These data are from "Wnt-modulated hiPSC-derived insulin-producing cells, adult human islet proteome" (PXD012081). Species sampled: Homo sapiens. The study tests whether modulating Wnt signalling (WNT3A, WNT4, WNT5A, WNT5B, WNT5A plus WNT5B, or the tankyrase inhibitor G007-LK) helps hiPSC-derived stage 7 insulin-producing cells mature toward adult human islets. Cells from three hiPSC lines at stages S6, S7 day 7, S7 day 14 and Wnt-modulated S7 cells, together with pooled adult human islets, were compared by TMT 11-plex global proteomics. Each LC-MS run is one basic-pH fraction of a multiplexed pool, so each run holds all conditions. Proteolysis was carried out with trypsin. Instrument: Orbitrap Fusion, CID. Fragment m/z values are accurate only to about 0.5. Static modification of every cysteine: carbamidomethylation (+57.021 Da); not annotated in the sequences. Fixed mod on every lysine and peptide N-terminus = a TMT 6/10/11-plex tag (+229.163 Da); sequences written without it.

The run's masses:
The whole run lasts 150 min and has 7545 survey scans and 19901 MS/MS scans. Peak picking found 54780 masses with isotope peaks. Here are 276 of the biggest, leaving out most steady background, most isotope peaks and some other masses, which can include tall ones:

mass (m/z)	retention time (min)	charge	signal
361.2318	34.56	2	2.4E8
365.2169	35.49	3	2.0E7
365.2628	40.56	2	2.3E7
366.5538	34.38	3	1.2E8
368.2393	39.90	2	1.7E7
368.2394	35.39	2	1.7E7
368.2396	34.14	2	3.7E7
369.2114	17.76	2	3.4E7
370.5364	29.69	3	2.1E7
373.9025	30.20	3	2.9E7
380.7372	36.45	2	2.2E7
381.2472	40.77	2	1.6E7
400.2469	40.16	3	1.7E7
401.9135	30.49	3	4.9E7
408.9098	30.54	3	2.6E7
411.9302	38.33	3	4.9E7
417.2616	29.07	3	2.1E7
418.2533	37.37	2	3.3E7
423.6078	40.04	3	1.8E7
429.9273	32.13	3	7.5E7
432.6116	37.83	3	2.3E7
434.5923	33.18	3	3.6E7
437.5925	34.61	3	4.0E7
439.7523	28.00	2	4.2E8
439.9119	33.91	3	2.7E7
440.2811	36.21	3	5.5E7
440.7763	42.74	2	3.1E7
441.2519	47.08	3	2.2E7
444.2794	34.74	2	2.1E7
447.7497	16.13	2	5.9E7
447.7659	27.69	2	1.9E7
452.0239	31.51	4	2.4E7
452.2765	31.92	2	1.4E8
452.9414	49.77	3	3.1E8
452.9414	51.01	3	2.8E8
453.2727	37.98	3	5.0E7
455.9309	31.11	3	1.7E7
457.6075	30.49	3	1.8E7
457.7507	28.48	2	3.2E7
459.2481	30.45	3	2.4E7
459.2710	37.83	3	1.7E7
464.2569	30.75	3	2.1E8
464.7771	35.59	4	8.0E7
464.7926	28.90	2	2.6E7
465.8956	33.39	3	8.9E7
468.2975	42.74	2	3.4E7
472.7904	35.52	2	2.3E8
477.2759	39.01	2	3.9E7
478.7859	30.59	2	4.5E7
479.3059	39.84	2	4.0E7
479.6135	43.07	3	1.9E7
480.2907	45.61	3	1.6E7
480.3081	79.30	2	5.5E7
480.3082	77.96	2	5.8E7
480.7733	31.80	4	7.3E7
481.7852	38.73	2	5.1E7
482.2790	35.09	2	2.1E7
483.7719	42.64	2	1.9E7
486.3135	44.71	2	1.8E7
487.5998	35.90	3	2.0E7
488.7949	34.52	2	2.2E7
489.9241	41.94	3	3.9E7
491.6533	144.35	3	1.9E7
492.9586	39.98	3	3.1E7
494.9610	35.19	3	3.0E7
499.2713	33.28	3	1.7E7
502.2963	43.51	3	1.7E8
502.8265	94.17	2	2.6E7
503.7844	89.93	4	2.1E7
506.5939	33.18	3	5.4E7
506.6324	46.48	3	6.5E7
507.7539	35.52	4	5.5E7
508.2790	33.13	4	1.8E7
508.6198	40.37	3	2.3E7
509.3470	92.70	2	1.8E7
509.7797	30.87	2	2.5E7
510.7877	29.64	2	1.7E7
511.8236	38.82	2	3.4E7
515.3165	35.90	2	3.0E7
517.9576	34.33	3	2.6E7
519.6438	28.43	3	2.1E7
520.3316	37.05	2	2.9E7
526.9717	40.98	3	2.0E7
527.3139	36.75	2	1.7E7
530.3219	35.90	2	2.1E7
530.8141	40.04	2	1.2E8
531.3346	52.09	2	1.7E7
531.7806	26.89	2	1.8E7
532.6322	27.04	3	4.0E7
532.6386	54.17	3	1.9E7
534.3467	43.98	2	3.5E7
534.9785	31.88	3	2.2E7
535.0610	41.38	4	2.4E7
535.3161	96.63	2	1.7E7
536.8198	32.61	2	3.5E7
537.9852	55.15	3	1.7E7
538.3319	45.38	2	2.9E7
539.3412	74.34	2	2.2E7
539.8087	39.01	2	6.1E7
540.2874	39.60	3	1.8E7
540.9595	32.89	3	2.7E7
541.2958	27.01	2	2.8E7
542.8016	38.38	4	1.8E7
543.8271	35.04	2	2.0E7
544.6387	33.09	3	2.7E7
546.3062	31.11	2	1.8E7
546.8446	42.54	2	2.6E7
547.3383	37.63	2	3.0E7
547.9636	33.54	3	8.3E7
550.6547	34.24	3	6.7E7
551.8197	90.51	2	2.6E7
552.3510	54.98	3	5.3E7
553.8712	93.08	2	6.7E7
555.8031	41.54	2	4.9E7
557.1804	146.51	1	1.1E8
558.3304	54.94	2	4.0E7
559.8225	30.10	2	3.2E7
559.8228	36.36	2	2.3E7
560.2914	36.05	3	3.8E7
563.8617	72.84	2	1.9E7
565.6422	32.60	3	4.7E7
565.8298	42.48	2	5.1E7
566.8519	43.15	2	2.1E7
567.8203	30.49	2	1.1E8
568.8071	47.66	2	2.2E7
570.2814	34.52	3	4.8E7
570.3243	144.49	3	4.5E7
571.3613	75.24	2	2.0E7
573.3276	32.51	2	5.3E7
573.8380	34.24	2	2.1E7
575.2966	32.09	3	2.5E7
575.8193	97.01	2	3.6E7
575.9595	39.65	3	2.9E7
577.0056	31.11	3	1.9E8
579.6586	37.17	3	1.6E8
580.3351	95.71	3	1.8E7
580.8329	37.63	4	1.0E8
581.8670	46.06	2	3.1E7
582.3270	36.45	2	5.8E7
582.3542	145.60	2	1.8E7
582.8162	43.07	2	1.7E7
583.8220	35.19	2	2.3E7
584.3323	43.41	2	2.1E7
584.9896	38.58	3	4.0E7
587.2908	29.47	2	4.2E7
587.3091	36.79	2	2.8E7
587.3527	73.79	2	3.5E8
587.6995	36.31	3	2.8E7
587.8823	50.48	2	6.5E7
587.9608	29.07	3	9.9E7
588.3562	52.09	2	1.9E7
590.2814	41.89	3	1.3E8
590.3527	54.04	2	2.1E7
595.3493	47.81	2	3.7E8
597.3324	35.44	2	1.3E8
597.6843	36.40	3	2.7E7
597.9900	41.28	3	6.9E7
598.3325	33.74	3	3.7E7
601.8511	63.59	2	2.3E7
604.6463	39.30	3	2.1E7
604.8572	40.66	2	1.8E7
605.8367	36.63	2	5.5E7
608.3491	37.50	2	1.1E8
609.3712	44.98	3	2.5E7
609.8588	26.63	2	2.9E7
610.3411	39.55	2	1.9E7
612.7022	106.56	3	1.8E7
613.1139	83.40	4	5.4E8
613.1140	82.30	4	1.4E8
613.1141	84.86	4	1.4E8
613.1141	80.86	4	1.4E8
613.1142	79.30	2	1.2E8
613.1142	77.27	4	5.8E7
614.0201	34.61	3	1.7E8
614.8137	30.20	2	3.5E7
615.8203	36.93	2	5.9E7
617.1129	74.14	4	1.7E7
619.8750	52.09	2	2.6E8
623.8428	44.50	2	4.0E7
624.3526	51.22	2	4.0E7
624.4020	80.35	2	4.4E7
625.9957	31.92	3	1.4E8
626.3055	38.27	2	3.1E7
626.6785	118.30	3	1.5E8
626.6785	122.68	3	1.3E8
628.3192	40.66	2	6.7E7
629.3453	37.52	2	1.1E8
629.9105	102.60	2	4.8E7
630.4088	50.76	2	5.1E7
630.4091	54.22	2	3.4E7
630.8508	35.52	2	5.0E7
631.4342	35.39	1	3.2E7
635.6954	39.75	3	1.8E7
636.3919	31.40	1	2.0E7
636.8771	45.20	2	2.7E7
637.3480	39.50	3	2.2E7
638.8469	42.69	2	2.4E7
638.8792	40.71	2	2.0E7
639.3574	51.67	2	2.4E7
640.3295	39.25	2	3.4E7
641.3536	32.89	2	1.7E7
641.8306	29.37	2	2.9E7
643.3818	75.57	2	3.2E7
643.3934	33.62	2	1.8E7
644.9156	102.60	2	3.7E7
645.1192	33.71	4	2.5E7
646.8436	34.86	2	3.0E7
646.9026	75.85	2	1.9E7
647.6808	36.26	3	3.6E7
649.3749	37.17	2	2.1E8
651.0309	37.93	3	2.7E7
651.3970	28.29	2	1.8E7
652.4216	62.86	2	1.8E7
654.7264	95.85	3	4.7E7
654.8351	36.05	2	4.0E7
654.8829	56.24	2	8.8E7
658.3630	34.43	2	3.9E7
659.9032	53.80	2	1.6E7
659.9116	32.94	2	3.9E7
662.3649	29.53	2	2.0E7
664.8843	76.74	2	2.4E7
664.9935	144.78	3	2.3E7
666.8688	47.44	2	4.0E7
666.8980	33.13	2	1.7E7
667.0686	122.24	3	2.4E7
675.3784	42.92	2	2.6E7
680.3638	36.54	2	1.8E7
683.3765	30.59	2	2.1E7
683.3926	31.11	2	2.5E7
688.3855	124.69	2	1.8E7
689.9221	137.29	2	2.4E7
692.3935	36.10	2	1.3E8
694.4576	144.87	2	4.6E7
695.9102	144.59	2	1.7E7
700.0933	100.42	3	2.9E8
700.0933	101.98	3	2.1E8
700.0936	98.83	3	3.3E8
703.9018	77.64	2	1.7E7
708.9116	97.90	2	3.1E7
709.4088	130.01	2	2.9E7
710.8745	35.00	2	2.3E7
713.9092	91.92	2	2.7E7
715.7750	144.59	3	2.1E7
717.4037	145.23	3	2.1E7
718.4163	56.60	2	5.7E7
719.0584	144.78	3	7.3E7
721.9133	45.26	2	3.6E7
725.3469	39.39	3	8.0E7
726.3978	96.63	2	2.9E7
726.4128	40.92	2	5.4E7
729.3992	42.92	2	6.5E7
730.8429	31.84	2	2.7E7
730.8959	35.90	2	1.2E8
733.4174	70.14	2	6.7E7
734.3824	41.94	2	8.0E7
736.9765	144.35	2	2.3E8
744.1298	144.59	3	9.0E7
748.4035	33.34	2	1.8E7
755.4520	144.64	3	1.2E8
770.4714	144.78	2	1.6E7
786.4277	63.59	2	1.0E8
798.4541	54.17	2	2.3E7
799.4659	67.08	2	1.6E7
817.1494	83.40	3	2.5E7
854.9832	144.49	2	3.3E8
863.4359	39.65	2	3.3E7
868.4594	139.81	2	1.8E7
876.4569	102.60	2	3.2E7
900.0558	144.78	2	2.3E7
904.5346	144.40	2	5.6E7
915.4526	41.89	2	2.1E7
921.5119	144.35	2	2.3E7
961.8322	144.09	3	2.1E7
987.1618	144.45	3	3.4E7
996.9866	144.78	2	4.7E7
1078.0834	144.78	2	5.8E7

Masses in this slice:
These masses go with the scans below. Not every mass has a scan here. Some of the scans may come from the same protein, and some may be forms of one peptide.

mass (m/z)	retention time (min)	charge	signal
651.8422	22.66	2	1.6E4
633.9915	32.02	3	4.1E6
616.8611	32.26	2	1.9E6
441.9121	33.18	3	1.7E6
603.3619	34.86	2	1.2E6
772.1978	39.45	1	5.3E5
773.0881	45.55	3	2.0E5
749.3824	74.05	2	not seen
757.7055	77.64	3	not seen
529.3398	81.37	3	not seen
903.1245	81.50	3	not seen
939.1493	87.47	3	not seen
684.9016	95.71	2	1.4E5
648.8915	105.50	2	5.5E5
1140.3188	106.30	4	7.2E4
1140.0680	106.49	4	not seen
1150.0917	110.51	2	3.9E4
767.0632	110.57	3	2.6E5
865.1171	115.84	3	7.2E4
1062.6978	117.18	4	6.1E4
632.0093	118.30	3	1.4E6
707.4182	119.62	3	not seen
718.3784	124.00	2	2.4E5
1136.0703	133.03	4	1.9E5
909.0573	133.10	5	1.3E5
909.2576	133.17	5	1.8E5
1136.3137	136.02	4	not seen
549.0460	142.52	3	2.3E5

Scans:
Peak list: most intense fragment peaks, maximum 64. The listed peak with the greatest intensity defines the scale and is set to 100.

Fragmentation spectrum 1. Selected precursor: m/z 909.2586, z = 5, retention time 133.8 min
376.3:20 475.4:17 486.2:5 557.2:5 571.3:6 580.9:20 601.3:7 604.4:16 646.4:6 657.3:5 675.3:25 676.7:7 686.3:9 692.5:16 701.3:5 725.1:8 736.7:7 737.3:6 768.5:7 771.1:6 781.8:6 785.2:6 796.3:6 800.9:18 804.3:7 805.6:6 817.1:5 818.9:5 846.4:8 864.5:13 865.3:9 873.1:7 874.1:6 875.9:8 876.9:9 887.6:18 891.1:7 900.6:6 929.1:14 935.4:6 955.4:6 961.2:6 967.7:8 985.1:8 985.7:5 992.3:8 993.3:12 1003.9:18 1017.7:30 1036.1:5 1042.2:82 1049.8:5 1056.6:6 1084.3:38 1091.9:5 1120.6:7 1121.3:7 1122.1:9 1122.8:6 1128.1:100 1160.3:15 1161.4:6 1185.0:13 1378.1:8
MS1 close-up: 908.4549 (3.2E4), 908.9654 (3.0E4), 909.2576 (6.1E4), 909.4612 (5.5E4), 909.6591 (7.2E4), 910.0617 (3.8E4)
Proposed sequence: TQHEEFVTSLAQQQQQQQQQQQQLQMPQMEAEVK selected as M+1
Match confidence: 0.85
Could also be: n/a
From: Calcium homeostasis endoplasmic reticulum protein (CHERP, Q8IWX8)
Peak annotations:
y1+	376.3
y2+	475.4
y8++	580.9
b8++	601.3
y3+	604.4
y9++	646.4
y4+	675.3
b12++	800.9
y5+	804.3
b14++	929.1
y6+	935.4
b15++	993.3
b17++	1121.3
b18++	1185.0

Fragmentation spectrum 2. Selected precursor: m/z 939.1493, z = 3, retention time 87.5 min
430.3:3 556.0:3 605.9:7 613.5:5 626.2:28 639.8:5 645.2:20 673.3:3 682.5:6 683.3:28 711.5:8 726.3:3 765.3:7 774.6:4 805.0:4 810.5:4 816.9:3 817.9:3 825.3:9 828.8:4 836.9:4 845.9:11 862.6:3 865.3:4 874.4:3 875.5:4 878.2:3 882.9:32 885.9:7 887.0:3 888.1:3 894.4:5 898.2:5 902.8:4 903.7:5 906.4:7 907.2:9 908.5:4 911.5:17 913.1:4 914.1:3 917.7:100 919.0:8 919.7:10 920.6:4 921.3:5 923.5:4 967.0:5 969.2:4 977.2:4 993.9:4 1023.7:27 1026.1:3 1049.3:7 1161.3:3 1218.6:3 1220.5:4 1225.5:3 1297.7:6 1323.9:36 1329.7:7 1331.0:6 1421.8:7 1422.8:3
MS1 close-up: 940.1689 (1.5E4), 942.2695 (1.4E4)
Proposed sequence: unknown

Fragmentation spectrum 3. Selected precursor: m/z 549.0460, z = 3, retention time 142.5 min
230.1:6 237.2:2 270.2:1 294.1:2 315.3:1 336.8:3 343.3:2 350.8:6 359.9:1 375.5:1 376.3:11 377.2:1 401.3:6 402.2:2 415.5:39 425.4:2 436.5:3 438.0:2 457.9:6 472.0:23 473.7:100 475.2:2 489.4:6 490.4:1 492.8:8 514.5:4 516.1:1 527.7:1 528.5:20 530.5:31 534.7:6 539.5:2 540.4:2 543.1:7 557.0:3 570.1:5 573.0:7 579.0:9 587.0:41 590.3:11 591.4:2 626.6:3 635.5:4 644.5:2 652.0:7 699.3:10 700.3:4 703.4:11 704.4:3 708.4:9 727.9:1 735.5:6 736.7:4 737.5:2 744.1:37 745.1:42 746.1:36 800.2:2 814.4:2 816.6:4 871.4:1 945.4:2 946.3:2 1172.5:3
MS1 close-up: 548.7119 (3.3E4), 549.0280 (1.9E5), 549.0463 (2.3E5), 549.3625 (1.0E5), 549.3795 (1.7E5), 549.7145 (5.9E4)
Proposed sequence: LKEILTLK
Match confidence: 0.90
Could also be: LKEILTIK, 0.10
These differ only by I and L, which have the same mass.
From: DCC-interacting protein 13-alpha (APPL1, Q9UKG1) (or a close relative)
Peak annotations under the best match:
b2++	350.8
y1+	376.3
y1+ isotope	377.2
b3++	415.5
b4++	472.0
y6++	473.7
y2+	489.4
y2+ isotope	490.4
b5++	528.5
prec-H2O+++	543.1
b6++	579.0
y3+	590.3
y3+ isotope	591.4
b7-H2O++	626.6
b7++	635.5
y7++	652.0
y4+	703.4
y4+ isotope	704.4
y5+	816.6

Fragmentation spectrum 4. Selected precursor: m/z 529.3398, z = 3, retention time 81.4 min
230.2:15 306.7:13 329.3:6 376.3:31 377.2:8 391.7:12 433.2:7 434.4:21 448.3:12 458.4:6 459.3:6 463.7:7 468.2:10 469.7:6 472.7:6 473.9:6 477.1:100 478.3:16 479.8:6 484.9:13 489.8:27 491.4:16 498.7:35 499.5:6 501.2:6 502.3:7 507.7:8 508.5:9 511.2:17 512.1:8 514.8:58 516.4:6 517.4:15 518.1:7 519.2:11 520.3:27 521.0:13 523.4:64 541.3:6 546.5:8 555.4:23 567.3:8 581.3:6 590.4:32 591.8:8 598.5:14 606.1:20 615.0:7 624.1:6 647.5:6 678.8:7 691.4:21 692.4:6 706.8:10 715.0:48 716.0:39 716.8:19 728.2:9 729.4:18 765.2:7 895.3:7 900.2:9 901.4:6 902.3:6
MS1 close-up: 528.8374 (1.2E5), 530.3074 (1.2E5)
Proposed sequence: RPELGLTLTK
Match confidence: 0.99
Could also be: n/a
From: Glycogenin-2 (GYG2, O15488)
Peak annotations:
b3++	306.7
y1+	376.3
y1+ isotope	377.2
b5++	391.7
b6++	448.3
y2+	477.1
y2+ isotope	478.3
b7-H2O++	489.8
b7++	498.7
prec-H2O+++	523.4
b8-H2O++	546.5
b8++	555.4
y3+	590.4
b9++	606.1
y4+	691.4
y4+ isotope	692.4

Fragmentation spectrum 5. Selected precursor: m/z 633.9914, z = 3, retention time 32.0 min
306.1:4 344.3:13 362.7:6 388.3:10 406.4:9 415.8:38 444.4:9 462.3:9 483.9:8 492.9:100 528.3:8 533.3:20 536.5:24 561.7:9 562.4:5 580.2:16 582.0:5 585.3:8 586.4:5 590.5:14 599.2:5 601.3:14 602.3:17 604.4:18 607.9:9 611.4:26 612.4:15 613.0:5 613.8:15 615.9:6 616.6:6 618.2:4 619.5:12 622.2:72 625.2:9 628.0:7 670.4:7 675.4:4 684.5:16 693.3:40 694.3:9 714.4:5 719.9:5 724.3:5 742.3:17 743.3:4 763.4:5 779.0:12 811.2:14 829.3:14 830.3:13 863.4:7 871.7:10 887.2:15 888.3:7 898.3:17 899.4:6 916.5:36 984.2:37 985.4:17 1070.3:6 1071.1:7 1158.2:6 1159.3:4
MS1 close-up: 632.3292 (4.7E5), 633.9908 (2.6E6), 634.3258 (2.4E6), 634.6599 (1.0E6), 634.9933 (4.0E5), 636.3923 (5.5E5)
Proposed sequence: NPSTISSPGHCASLSR
Match confidence: 0.99
Could also be: n/a
From: Regenerating islet-derived protein 3-alpha (REG3A, Q06141)
Peak annotations:
b1+	344.3
y7++	415.8
y8++	444.4
y4+	462.3
y9-H2O++	483.9
y9++	492.9
b3+	528.3
y5+	533.3
y10++	536.5
y11++	580.2
a4+	601.3
b10++	604.4
b4-H2O+	611.4
b11++	684.5
y6+	693.3
y6+ isotope	694.3
a5+	714.4
b12++	719.9
b5-H2O+	724.3
b5+	742.3
b5+ isotope	743.3
b13++	763.4
y15++	779.0
b6+	829.3
b15++	863.4
y8+	887.2
y8+ isotope	888.3
b7-H2O+	898.3
b7+	916.5
y9+	984.2
y9+ isotope	985.4

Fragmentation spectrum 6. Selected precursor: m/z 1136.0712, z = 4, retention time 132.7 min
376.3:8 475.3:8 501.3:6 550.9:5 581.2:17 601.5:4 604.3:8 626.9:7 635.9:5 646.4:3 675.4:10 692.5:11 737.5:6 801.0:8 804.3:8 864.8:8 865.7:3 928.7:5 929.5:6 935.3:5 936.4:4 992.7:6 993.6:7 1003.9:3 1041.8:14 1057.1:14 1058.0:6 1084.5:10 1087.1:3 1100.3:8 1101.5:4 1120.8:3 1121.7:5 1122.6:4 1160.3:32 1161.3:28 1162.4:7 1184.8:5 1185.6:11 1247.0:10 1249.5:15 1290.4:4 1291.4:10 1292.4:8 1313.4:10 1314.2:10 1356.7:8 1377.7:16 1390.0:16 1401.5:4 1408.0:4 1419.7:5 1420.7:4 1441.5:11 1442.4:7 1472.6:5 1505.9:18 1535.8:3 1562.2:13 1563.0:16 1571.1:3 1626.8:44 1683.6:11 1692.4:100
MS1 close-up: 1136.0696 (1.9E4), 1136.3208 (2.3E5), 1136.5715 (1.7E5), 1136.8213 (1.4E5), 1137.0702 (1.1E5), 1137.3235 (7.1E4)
Proposed sequence: TQHEEFVTSLAQQQQQQQQQQQQLQMPQMEAEVK
Match confidence: 0.99
Could also be: n/a
From: Calcium homeostasis endoplasmic reticulum protein (CHERP, Q8IWX8)
Peak annotations:
y1+	376.3
y2+	475.3
b6++	501.3
b7++	550.9
y8++	581.2
b8++	601.5
y3+	604.3
y9++	646.4
y4+	675.4
b10-H2O++	692.5
b12++	801.0
y5+	804.3
b13++	864.8
y6+	935.3
b16++	1057.1
y16++	1087.1
b7+	1100.3
b7+ isotope	1101.5
y8+	1160.3
y8+ isotope	1161.3
b19++	1249.5
y9+	1291.4
y9+ isotope	1292.4
b20++	1313.4
y10+	1419.7
y10+ isotope	1420.7
b22++	1441.5
b11+	1472.6
y25++	1626.8

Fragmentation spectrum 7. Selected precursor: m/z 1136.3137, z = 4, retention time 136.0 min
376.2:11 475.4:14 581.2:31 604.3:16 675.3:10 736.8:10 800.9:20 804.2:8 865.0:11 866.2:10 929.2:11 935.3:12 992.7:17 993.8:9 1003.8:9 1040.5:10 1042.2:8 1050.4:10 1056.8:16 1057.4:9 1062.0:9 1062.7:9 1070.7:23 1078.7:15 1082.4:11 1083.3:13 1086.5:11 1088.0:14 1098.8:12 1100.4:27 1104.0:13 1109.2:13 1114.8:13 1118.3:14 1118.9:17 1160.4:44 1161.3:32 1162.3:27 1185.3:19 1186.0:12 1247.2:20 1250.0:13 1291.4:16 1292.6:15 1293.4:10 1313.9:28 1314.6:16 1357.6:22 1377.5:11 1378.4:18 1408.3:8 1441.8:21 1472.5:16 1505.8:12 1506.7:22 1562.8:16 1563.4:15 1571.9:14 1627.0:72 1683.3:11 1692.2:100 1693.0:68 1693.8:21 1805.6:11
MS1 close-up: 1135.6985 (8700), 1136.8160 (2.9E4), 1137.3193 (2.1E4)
Proposed sequence: TQHEEFVTSLAQQQ[Deamidated]QQQQQQQQQLQMPQMEAEVK
Match confidence: 0.15
Could also be: TQHEEFVTSLAQQQQ[Deamidated]QQQQQQQQLQMPQMEAEVK, 0.15; TQHEEFVTSLAQQQQQ[Deamidated]QQQQQQQLQMPQMEAEVK, 0.15; TQHEEFVTSLAQQQQQQQQ[Deamidated]QQQQLQMPQMEAEVK, 0.10
Localization is not certain.
From: Calcium homeostasis endoplasmic reticulum protein (CHERP, Q8IWX8), if the peptide is right
Peak annotations under the best match:
y1+	376.2
y8++	581.2
y3+	604.3
y4+	675.3
b11++	736.8
b12++	800.9
y5+	804.2
b13++	865.0
b14++	929.2
y6+	935.3
b16++	1057.4
b7-H2O+	1082.4
b7-NH3+	1083.3
b7+	1100.4
y8+	1160.4
y8+ isotope	1161.3
b18++	1185.3
y9+	1291.4
y9+ isotope	1292.6
b20++	1313.9
b21++	1377.5
b22++	1441.8
b11+	1472.5
b23++	1505.8
b26++	1692.2

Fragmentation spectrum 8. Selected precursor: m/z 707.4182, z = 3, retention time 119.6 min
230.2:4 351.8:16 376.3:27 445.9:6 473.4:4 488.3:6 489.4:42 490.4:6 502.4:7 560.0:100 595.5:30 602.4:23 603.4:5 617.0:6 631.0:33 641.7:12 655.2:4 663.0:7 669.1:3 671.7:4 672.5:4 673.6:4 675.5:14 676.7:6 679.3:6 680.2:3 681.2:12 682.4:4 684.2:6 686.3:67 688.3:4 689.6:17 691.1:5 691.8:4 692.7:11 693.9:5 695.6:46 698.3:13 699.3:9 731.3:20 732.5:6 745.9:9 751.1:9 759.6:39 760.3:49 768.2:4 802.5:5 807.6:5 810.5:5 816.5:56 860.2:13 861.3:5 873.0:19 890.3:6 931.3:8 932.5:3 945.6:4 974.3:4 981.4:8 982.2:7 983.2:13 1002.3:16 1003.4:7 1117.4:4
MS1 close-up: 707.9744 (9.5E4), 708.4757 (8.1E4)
Proposed sequence: KDSTLDAAEEIIK
Match confidence: 0.99
Could also be: n/a
From: Kynurenine--oxoglutarate transaminase 3 (KYAT3, Q6YP21)
Peak annotations:
b2++	351.8
y1+	376.3
b4++	445.9
y2+	489.4
y2+ isotope	490.4
b6++	560.0
b7++	595.5
y3+	602.4
y3+ isotope	603.4
b8++	631.0
b9-H2O++	686.3
b9++	695.6
y4+	731.3
y4+ isotope	732.5
b10++	760.3
b11++	816.5
y5+	860.2
y5+ isotope	861.3
b12++	873.0
b4+	890.3
y6+	931.3
y6+ isotope	932.5
y7+	1002.3

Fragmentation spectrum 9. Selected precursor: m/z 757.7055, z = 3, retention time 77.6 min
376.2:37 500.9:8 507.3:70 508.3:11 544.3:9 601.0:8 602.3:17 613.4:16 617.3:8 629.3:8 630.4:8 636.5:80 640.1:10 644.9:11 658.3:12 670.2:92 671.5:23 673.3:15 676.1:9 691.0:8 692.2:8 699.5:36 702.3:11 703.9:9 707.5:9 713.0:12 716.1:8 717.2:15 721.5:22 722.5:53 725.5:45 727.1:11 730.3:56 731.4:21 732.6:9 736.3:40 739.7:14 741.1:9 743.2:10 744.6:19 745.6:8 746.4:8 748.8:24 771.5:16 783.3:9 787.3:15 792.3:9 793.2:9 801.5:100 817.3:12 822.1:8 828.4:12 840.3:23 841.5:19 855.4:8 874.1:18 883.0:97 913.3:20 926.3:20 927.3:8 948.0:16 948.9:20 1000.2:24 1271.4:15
Proposed sequence: NAEGEPVCNACGLYMK
Match confidence: 0.99
Could also be: n/a
From: Transcription factor GATA-4 (GATA4, P43694) (or a close relative)
Peak annotations:
y1+	376.2
y6++	500.9
y2+	507.3
y2+ isotope	508.3
b10++	636.5
y3+	670.2
y9++	673.3
b11++	716.1
y10++	722.5
b5+	730.3
b5+ isotope	731.4
b12++	744.6
y11++	771.5
y4+	783.3
b13-H2O++	792.3
b13++	801.5
y5+	840.3
b14++	883.0
b7+	926.3
b7+ isotope	927.3
y6+	1000.2
b10+	1271.4

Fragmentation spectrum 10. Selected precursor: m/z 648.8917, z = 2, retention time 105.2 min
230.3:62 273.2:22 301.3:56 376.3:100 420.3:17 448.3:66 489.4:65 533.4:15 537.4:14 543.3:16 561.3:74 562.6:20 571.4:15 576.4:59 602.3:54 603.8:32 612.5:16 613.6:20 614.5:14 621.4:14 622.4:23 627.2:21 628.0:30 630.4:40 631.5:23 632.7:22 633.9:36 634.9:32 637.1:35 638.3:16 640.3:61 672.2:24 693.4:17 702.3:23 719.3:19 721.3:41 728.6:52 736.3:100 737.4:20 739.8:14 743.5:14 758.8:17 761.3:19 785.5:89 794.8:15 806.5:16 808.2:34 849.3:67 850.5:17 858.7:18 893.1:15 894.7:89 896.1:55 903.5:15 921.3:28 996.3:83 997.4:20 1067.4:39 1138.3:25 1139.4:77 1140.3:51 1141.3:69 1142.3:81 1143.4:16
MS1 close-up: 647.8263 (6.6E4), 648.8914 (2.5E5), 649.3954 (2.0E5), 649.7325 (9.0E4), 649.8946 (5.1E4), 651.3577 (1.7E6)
Proposed sequence: AFLCSLK
Match confidence: 0.99
Could also be: n/a
From: CKLF-like MARVEL transmembrane domain-containing protein 3 (CMTM3, Q96MX0)
Peak annotations:
a1+	273.2
b1+	301.3
y1+	376.3
a2+	420.3
b2+	448.3
y2+	489.4
a3+	533.4
b3-H2O+	543.3
b3+	561.3
y3+	576.4
prec-H2O++	640.3
y4-NH3+	719.3
b4+	721.3
y4+	736.3
y4+ isotope	737.4
b5+	808.2
y5+	849.3
y5+ isotope	850.5
b6-H2O+	903.5
y6+	996.3
y6+ isotope	997.4

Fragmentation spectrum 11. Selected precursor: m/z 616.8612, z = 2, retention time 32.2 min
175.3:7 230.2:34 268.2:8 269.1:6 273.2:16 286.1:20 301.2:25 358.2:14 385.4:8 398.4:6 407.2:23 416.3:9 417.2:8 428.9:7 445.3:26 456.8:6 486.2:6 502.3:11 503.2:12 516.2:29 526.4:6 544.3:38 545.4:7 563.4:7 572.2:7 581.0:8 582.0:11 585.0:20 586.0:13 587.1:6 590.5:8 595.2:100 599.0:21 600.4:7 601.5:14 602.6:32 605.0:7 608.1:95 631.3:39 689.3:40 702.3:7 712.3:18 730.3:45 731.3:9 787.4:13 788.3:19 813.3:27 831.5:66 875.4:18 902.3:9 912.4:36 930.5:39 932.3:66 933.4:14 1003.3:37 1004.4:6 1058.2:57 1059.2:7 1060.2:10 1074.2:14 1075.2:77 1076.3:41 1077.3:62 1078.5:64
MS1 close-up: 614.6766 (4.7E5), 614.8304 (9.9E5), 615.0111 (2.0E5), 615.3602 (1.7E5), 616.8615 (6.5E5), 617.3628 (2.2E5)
Proposed sequence: AGSVSVTVQR
Match confidence: 0.99
Could also be: n/a
From: Extracellular matrix organizing protein FRAS1 (FRAS1, Q86XX4)
Peak annotations:
y1+	175.3
a1+	273.2
y2-NH3+	286.1
b1+	301.2
b2+	358.2
b3+	445.3
y4-NH3+	486.2
y4+	503.2
a4+	516.2
b4-H2O+	526.4
b4+	544.3
b4+ isotope	545.4
prec-H2O++	608.1
b5+	631.3
y6+	689.3
b6+	730.3
b6+ isotope	731.3
y7+	788.3
b7-H2O+	813.3
b7+	831.5
y8+	875.4
b8+	930.5

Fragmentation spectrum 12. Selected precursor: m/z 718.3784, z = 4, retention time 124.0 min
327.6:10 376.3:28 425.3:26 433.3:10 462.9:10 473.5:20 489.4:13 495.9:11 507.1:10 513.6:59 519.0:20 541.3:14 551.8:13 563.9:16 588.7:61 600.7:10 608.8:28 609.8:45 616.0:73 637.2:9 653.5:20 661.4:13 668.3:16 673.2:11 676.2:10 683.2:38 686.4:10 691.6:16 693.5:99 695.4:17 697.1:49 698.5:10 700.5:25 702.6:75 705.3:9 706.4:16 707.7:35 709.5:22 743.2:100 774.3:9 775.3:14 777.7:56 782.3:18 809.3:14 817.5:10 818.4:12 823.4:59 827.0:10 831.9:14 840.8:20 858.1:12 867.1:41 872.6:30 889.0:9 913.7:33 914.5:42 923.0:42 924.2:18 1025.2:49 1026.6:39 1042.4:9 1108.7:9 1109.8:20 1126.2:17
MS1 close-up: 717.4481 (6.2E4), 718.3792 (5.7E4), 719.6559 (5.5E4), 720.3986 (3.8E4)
Proposed sequence: KSPSPGYPLVCVTPCDPHFPR selected as M+1
Match confidence: 0.75
Could also be: n/a
From: Extracellular matrix organizing protein FRAS1 (FRAS1, Q86XX4), if the peptide is right
Peak annotations:
b6++	507.1
y9++	563.9
b7++	588.7
b8++	637.2
y5+	653.5
y11++ or b9++	693.5
y18+++	700.5
b10++ or y12++	743.2
b11++	823.4
b19+++	867.1
b12++	872.6
b13++	923.0
y8+	1025.2

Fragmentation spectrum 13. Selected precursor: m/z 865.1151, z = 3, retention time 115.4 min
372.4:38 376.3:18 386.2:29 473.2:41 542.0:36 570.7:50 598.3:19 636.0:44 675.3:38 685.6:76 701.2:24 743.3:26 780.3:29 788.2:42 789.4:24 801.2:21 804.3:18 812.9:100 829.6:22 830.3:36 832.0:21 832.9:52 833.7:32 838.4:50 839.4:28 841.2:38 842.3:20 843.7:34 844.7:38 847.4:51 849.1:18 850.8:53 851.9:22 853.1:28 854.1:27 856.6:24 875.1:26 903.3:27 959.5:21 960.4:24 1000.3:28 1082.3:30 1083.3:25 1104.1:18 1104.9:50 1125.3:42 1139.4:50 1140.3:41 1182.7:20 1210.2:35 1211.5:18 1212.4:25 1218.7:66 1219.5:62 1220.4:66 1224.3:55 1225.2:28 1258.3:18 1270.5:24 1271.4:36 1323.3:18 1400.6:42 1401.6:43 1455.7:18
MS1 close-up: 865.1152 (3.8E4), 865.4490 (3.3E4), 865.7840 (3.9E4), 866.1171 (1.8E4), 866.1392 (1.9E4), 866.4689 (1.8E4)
Proposed sequence: N[Deamidated]GSGELSYGEVMGPLEKPGGR
Match confidence: 0.95
Could also be: n/a
From: Sal-like protein 2 (SALL2, Q9Y467)
Peak annotations:
y4+	386.2
y10++	636.0
b5+	675.3
y11++	685.6
y5+	743.3
b6+	788.2
b7+	875.1
y15++	903.3
y16++	960.4
y8+	1082.3
y8+ isotope	1083.3
b17++	1104.9
y20++	1125.3
y9+	1139.4
y9+ isotope	1140.3
b20++	1210.2
b10+	1224.3
b10+ isotope	1225.2
y10+	1270.5
b11+	1323.3

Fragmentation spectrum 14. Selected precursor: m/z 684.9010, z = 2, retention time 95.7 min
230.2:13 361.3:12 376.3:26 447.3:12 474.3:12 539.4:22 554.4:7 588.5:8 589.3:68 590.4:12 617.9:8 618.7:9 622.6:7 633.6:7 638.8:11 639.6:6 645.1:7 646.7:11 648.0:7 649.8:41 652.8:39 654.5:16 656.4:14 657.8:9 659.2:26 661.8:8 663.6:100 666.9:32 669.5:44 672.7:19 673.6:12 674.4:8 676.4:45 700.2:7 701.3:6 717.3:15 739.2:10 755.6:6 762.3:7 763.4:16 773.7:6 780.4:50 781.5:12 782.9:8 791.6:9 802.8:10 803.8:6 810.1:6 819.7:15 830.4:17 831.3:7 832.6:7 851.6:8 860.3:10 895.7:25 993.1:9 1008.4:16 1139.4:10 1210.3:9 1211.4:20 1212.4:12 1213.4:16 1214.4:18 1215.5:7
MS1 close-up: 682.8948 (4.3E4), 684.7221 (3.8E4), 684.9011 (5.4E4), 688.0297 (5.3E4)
Proposed sequence: MLDQLYK
Match confidence: 0.99
Could also be: n/a
From: Plexin-B1 (PLXNB1, O43157)
Peak annotations:
b1+	361.3
y1+	376.3
b2+	474.3
y2+	539.4
b3+	589.3
b3+ isotope	590.4
b4-NH3+	700.2
b4+	717.3
y4-NH3+	763.4
y4+	780.4
y4+ isotope	781.5
b5+	830.4
b5+ isotope	831.3
y5+	895.7
y6+	1008.4

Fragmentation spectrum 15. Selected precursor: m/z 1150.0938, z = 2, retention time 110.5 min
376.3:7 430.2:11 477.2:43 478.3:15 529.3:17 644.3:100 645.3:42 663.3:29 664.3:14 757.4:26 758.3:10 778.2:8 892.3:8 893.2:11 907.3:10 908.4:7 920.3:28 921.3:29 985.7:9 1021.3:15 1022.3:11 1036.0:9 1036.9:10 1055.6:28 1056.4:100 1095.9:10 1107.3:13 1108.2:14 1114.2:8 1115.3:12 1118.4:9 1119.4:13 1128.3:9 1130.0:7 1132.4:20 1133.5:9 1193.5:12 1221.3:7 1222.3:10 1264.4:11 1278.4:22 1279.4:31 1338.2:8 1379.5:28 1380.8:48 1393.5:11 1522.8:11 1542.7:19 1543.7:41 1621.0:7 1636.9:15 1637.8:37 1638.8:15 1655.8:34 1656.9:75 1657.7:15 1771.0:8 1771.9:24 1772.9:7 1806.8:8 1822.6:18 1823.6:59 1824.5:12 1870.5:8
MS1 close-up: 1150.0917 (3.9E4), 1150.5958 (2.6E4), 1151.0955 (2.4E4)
Proposed sequence: SIVDLYTGNAEEDADTK
Match confidence: 0.99
Could also be: n/a
From: ERO1-like protein beta (ERO1B, Q86YB8)
Peak annotations:
y1+	376.3
b2+	430.2
y2+	477.2
y2+ isotope	478.3
b3+	529.3
b4+	644.3
b4+ isotope	645.3
y4+	663.3
y4+ isotope	664.3
b5+	757.4
b5+ isotope	758.3
y5+	778.2
a6+	892.3
y6+	907.3
y6+ isotope	908.4
b6+	920.3
b7+	1021.3
b7+ isotope	1022.3
y8+	1107.3
y9+	1221.3
y10+	1278.4
y11+	1379.5
y12+	1542.7
b13+	1636.9
y13+	1655.8
y14+	1771.0
b15+	1822.6

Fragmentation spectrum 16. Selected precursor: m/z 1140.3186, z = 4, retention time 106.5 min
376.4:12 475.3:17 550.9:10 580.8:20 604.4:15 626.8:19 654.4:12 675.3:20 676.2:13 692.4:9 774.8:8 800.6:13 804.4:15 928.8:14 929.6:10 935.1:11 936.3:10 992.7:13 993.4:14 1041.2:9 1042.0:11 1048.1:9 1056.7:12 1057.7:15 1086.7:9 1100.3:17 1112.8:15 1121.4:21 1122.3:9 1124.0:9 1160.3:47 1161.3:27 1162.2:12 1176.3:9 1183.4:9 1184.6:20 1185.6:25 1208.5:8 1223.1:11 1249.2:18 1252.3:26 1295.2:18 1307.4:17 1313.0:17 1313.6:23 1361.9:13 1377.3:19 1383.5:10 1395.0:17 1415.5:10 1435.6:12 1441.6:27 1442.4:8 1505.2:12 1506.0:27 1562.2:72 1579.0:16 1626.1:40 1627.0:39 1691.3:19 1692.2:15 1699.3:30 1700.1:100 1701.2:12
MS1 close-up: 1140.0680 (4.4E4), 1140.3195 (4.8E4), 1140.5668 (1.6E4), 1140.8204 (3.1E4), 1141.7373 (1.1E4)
Proposed sequence: TQHEEFVTSLAQQQQQQQQQQQQLQM[Oxidation]PQMEAEVK selected as M+1
Match confidence: 0.45
Could also be: TQHEEFVTSLAQQQ[Deamidated]QQQQQQQQQLQM[Oxidation]PQMEAEVK, 0.10; TQHEEFVTSLAQQQQ[Deamidated]QQQQQQQQLQM[Oxidation]PQMEAEVK, 0.10; TQHEEFVTSLAQQ[Deamidated]QQQQQQQQQQLQM[Oxidation]PQMEAEVK, 0.10
From: Calcium homeostasis endoplasmic reticulum protein (CHERP, Q8IWX8), if the peptide is right
Peak annotations under the best match:
y2+	475.3
b7++	550.9
y8++	580.8
y3+	604.4
y9++	654.4
y4+	675.3
y11++	774.8
y5+	804.4
b14++	928.8
y6+	935.1
b7+	1100.3
b17++	1121.4
y8+	1160.3
y8+ isotope	1161.3
b8-H2O+	1183.4
y18++	1223.1
b19++	1249.2
y9+	1307.4
b20++	1313.0
b21++	1377.3
b10-H2O+	1383.5
y21++	1415.5
y10+	1435.6
b22++	1441.6
b23++	1505.2
b24++	1562.2
y24++	1579.0
b25++	1626.1
b26++	1699.3

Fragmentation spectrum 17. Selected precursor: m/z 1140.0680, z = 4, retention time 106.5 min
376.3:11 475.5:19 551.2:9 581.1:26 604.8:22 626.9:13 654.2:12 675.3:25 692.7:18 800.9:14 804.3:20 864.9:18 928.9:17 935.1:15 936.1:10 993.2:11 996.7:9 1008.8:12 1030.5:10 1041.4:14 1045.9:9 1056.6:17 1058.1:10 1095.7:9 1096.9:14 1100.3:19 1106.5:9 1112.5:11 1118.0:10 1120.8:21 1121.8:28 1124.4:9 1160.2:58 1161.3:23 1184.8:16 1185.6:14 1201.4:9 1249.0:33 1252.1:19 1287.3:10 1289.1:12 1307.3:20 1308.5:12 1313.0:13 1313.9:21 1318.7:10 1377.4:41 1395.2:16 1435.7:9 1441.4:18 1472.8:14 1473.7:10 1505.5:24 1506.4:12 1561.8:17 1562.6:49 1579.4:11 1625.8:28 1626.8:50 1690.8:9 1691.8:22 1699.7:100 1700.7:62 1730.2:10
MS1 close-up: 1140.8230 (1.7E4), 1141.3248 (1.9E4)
Compared with scan 6, this peptide measures about 15.99 Da heavier. Recurring here: that scan's b13++, b19++, b20++, b22++, y1+, y4+, y5+ and y8+. Moved by the same mass, divided by the ion's charge: scan 6's y9+ to 1307.3, y9++ to 654.2, y10+ to 1435.7.
Proposed sequence: TQHEEFVTSLAQQQQQQQQQQQQLQM[Oxidation]PQMEAEVK
Match confidence: 0.98
Could also be: n/a
From: Calcium homeostasis endoplasmic reticulum protein (CHERP, Q8IWX8)
Peak annotations:
y1+	376.3
y9++	654.2
y4+	675.3
b12++	800.9
y5+	804.3
b13++	864.9
b14++	928.9
b15++	993.2
b7+	1100.3
y8+	1160.2
y8+ isotope	1161.3
b18++	1184.8
b8+	1201.4
b19++	1249.0
y19++	1287.3
y9+	1307.3
y9+ isotope	1308.5
b20++	1313.0
b21++	1377.4
y10+	1435.7
b22++	1441.4
b11+	1472.8
b11+ isotope	1473.7
b23++	1505.5
b24++	1561.8
b25++	1625.8
y25-NH3++ or y25-H2O++	1626.8
b26++	1699.7

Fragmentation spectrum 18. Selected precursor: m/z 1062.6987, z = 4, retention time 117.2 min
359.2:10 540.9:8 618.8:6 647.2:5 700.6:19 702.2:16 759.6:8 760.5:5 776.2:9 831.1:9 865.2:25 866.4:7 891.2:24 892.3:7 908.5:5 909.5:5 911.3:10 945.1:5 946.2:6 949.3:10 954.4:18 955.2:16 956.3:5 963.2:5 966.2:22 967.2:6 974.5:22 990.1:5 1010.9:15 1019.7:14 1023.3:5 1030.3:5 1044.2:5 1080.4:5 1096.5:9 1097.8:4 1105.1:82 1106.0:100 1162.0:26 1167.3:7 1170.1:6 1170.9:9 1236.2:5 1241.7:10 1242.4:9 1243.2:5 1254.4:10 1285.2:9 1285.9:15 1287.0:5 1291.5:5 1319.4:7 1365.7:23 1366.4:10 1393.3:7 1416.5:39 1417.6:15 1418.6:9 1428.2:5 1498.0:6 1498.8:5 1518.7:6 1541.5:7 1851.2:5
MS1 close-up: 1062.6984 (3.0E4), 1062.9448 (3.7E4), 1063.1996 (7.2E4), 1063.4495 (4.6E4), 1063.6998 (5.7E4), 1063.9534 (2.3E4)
Proposed sequence: AQCIYTGGSSYTCSCLPGFSGDGQACQDVDECQPSR
Match confidence: 0.99
Could also be: n/a
From: Nidogen-1 (NID1, P14543)
Peak annotations:
y3+	359.2
y5+	647.2
b4+	702.2
y6+	776.2
b5+	865.2
b5+ isotope	866.4
y7+	891.2
y7+ isotope	892.3
y16++	911.3
b6-NH3+	949.3
b6+	966.2
b6+ isotope	967.2
y8+	990.1
b7+	1023.3
b8+	1080.4
y9+ or y20++	1105.1
y21++	1162.0
b9+	1167.3
b19++	1170.9
y22++	1241.7
b10+	1254.4
y23++	1285.9
b23-H2O++	1319.4
y24++	1365.7
y11+	1393.3
y25++	1416.5
b25++	1428.2
b12+	1518.7

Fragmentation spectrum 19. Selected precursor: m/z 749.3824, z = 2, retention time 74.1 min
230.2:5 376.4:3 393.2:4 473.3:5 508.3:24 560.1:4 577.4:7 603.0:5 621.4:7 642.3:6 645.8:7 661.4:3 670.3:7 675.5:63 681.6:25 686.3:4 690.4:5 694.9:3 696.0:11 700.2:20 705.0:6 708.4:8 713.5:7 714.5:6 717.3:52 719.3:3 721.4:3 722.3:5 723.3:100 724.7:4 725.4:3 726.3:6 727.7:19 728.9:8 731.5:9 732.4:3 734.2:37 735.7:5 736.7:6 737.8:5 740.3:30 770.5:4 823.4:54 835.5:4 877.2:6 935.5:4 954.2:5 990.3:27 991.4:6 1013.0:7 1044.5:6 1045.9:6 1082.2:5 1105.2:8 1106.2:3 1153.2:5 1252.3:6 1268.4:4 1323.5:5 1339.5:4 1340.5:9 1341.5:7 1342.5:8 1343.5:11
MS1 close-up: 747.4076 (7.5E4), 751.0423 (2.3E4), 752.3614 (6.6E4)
Proposed sequence: YDLSDMQAVAR
Match confidence: 0.99
Could also be: n/a
From: Beta-1,3-galactosyl-O-glycosyl-glycoprotein beta-1,6-N-acetylglucosaminyltransferase (GCNT1, Q02742)
Peak annotations:
b1+	393.2
b2+	508.3
b3+	621.4
y6+	675.5
b4-H2O+	690.4
b4+	708.4
prec-H2O++	740.3
b5+	823.4

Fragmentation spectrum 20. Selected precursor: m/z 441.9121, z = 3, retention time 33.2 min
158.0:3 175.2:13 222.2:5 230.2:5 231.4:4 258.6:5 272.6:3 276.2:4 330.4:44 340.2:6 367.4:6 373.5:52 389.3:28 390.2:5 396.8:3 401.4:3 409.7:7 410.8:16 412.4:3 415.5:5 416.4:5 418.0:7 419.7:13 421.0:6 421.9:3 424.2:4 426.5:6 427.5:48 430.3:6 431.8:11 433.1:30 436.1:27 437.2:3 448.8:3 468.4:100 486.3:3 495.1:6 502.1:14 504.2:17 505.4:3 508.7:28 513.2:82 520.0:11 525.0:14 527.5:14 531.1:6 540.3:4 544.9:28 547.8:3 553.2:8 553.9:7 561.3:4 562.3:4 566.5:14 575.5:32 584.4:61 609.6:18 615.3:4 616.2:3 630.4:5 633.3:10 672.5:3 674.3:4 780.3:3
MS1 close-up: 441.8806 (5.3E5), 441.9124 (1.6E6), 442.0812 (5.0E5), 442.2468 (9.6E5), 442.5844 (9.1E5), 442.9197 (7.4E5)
Proposed sequence: GRTFEDITR
Match confidence: 0.99
Could also be: n/a
From: Solute carrier family 2, facilitated glucose transporter member 3 (SLC2A3, P11169) (or a close relative)
Peak annotations:
y1+	175.2
y2+	276.2
y3+	389.3
y3+ isotope	390.2
b5++	410.8
prec-H2O+++	436.1
b6++	468.4
y4+	504.2
y4+ isotope	505.4
b7++	525.0
b8-H2O++	566.5
b8++	575.5
y5+	633.3
y6+	780.3

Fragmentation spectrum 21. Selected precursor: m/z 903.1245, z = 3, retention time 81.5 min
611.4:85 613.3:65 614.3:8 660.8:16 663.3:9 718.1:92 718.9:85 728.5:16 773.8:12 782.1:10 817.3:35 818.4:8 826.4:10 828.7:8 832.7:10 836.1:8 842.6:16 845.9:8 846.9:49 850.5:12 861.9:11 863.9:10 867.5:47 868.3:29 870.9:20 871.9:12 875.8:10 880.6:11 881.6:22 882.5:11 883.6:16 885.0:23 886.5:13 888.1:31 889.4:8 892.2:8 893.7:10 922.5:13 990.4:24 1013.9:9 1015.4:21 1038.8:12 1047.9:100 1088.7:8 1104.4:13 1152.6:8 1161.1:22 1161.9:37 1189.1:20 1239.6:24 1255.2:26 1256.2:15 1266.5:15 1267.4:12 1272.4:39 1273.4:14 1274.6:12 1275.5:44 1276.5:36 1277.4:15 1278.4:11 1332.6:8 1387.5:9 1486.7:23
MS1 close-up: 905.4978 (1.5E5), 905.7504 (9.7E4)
Proposed sequence: TSLSMKDVDQETGEDLNPNR
Match confidence: 0.99
Could also be: n/a
From: ATP-dependent RNA helicase DHX8 (DHX8, Q14562)
Peak annotations:
b7++	611.4
y5+	613.3
y5+ isotope	614.3
b8++	660.8
y6+	728.5
b11++	846.9
b14++	990.4
y9+	1015.4
b15++	1047.9
b6-H2O+	1088.7
b16++	1104.4
b17-H2O++	1152.6
b17++	1161.9
y19++	1189.1
y11+	1272.4
y11+ isotope	1273.4
y12+	1387.5
y13+	1486.7

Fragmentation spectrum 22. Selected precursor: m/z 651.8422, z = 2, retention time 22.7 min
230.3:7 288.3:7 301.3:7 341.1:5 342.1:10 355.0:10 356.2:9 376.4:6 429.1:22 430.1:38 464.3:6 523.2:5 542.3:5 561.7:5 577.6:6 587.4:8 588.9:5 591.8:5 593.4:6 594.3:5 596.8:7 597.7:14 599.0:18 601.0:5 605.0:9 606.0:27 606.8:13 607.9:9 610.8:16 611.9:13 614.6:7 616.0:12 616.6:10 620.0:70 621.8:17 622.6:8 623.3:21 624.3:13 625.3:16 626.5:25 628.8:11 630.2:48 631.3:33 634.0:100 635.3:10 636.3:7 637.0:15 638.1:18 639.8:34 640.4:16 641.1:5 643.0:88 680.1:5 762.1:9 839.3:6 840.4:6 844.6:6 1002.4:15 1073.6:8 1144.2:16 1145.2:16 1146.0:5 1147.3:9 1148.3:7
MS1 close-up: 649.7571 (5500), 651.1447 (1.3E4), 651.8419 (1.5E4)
Proposed sequence: AYSECSK
Match confidence: 0.35
Could also be: n/a
From: Frizzled-3 (FZD3, Q9NPG1), if the peptide is right
Peak annotations:
b1+	301.3
y1+	376.4
b2+	464.3
a3+	523.2
y3+	623.3
prec-H2O++	643.0
y5+	839.3
y6+	1002.4

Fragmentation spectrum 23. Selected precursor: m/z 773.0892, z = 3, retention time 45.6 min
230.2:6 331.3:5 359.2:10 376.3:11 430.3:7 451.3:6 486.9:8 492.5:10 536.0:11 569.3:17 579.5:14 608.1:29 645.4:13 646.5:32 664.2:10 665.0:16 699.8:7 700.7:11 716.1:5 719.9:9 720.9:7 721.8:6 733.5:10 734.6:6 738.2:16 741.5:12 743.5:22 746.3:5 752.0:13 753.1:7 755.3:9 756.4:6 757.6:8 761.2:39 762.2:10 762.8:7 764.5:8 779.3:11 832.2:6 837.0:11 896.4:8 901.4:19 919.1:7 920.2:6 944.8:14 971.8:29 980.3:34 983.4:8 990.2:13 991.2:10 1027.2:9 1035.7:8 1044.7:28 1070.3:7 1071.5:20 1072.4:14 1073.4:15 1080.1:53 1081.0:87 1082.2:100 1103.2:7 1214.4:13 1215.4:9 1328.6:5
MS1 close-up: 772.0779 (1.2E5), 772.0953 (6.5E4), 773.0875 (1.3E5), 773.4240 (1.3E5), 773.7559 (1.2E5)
Proposed sequence: EASEDASALGSSSYKK
Match confidence: 0.99
Could also be: n/a
From: Probable RNA-binding protein 19 (RBM19, Q9Y4C8)
Peak annotations:
a1+	331.3
b1+ or y1-NH3+	359.2
y1+	376.3
b2+	430.3
b8-H2O++	486.9
y4++	492.5
y5++	536.0
y6++	579.5
b4+	646.5
y8++	664.2
y9++	699.8
y2+	733.5
y2+ isotope	734.6
y10++	743.5
b5+	761.2
b5+ isotope	762.2
y11++	779.3
b6+	832.2
y3+	896.4
y13++ or b7-H2O+	901.4
y14++	944.8
y15++	980.3
y4+	983.4
b8+	990.2
b8+ isotope	991.2
y7+	1214.4
y7+ isotope	1215.4

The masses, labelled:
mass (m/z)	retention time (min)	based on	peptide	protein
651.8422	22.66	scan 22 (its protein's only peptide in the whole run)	AYSECSK (only a guess)	FZD3, if the peptide is right (rests on one peptide)
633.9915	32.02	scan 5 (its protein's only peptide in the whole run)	NPSTISSPGHCASLSR	REG3A (rests on one peptide)
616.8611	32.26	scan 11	AGSVSVTVQR	FRAS1
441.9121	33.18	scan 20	GRTFEDITR	SLC2A3 (or a close relative)
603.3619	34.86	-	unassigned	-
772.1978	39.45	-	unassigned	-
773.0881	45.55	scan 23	EASEDASALGSSSYKK	RBM19
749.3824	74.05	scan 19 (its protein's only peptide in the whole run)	YDLSDMQAVAR	GCNT1 (rests on one peptide)
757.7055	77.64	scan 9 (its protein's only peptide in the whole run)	NAEGEPVCNACGLYMK	GATA4 (or a close relative) (rests on one peptide)
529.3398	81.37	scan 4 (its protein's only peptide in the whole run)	RPELGLTLTK	GYG2 (rests on one peptide)
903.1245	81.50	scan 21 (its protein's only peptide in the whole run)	TSLSMKDVDQETGEDLNPNR	DHX8 (rests on one peptide)
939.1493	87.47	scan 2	unassigned	-
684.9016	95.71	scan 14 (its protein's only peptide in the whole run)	MLDQLYK	PLXNB1 (rests on one peptide)
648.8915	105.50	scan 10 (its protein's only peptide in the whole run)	AFLCSLK	CMTM3 (rests on one peptide)
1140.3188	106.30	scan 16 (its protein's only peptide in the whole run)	TQHEEFVTSLAQQQQQQQQQQQQLQM[Oxidation]PQMEAEVK selected as M+1 (only a guess)	CHERP, if the peptide is right (rests on one peptide)
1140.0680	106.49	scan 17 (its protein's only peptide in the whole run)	TQHEEFVTSLAQQQQQQQQQQQQLQM[Oxidation]PQMEAEVK	CHERP (rests on one peptide)
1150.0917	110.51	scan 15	SIVDLYTGNAEEDADTK	ERO1B
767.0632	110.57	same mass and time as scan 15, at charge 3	SIVDLYTGNAEEDADTK	ERO1B
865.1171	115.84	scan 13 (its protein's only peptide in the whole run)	N[Deamidated]GSGELSYGEVMGPLEKPGGR	SALL2 (rests on one peptide)
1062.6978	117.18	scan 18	AQCIYTGGSSYTCSCLPGFSGDGQACQDVDECQPSR	NID1
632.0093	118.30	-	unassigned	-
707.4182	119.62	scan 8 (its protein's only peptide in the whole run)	KDSTLDAAEEIIK	KYAT3 (rests on one peptide)
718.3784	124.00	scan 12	KSPSPGYPLVCVTPCDPHFPR selected as M+1 (uncertain)	FRAS1, if the peptide is right
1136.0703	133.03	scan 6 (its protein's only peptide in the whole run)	TQHEEFVTSLAQQQQQQQQQQQQLQMPQMEAEVK	CHERP (rests on one peptide)
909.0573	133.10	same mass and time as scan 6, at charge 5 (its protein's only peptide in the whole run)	TQHEEFVTSLAQQQQQQQQQQQQLQMPQMEAEVK	CHERP (rests on one peptide)
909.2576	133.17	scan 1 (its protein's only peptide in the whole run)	TQHEEFVTSLAQQQQQQQQQQQQLQMPQMEAEVK selected as M+1	CHERP (rests on one peptide)
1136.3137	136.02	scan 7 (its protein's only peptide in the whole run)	TQHEEFVTSLAQQQ[Deamidated]QQQQQQQQQLQMPQMEAEVK (only a guess)	CHERP, if the peptide is right (rests on one peptide)
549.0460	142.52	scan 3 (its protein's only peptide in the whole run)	LKEILTLK	APPL1 (or a close relative) (rests on one peptide)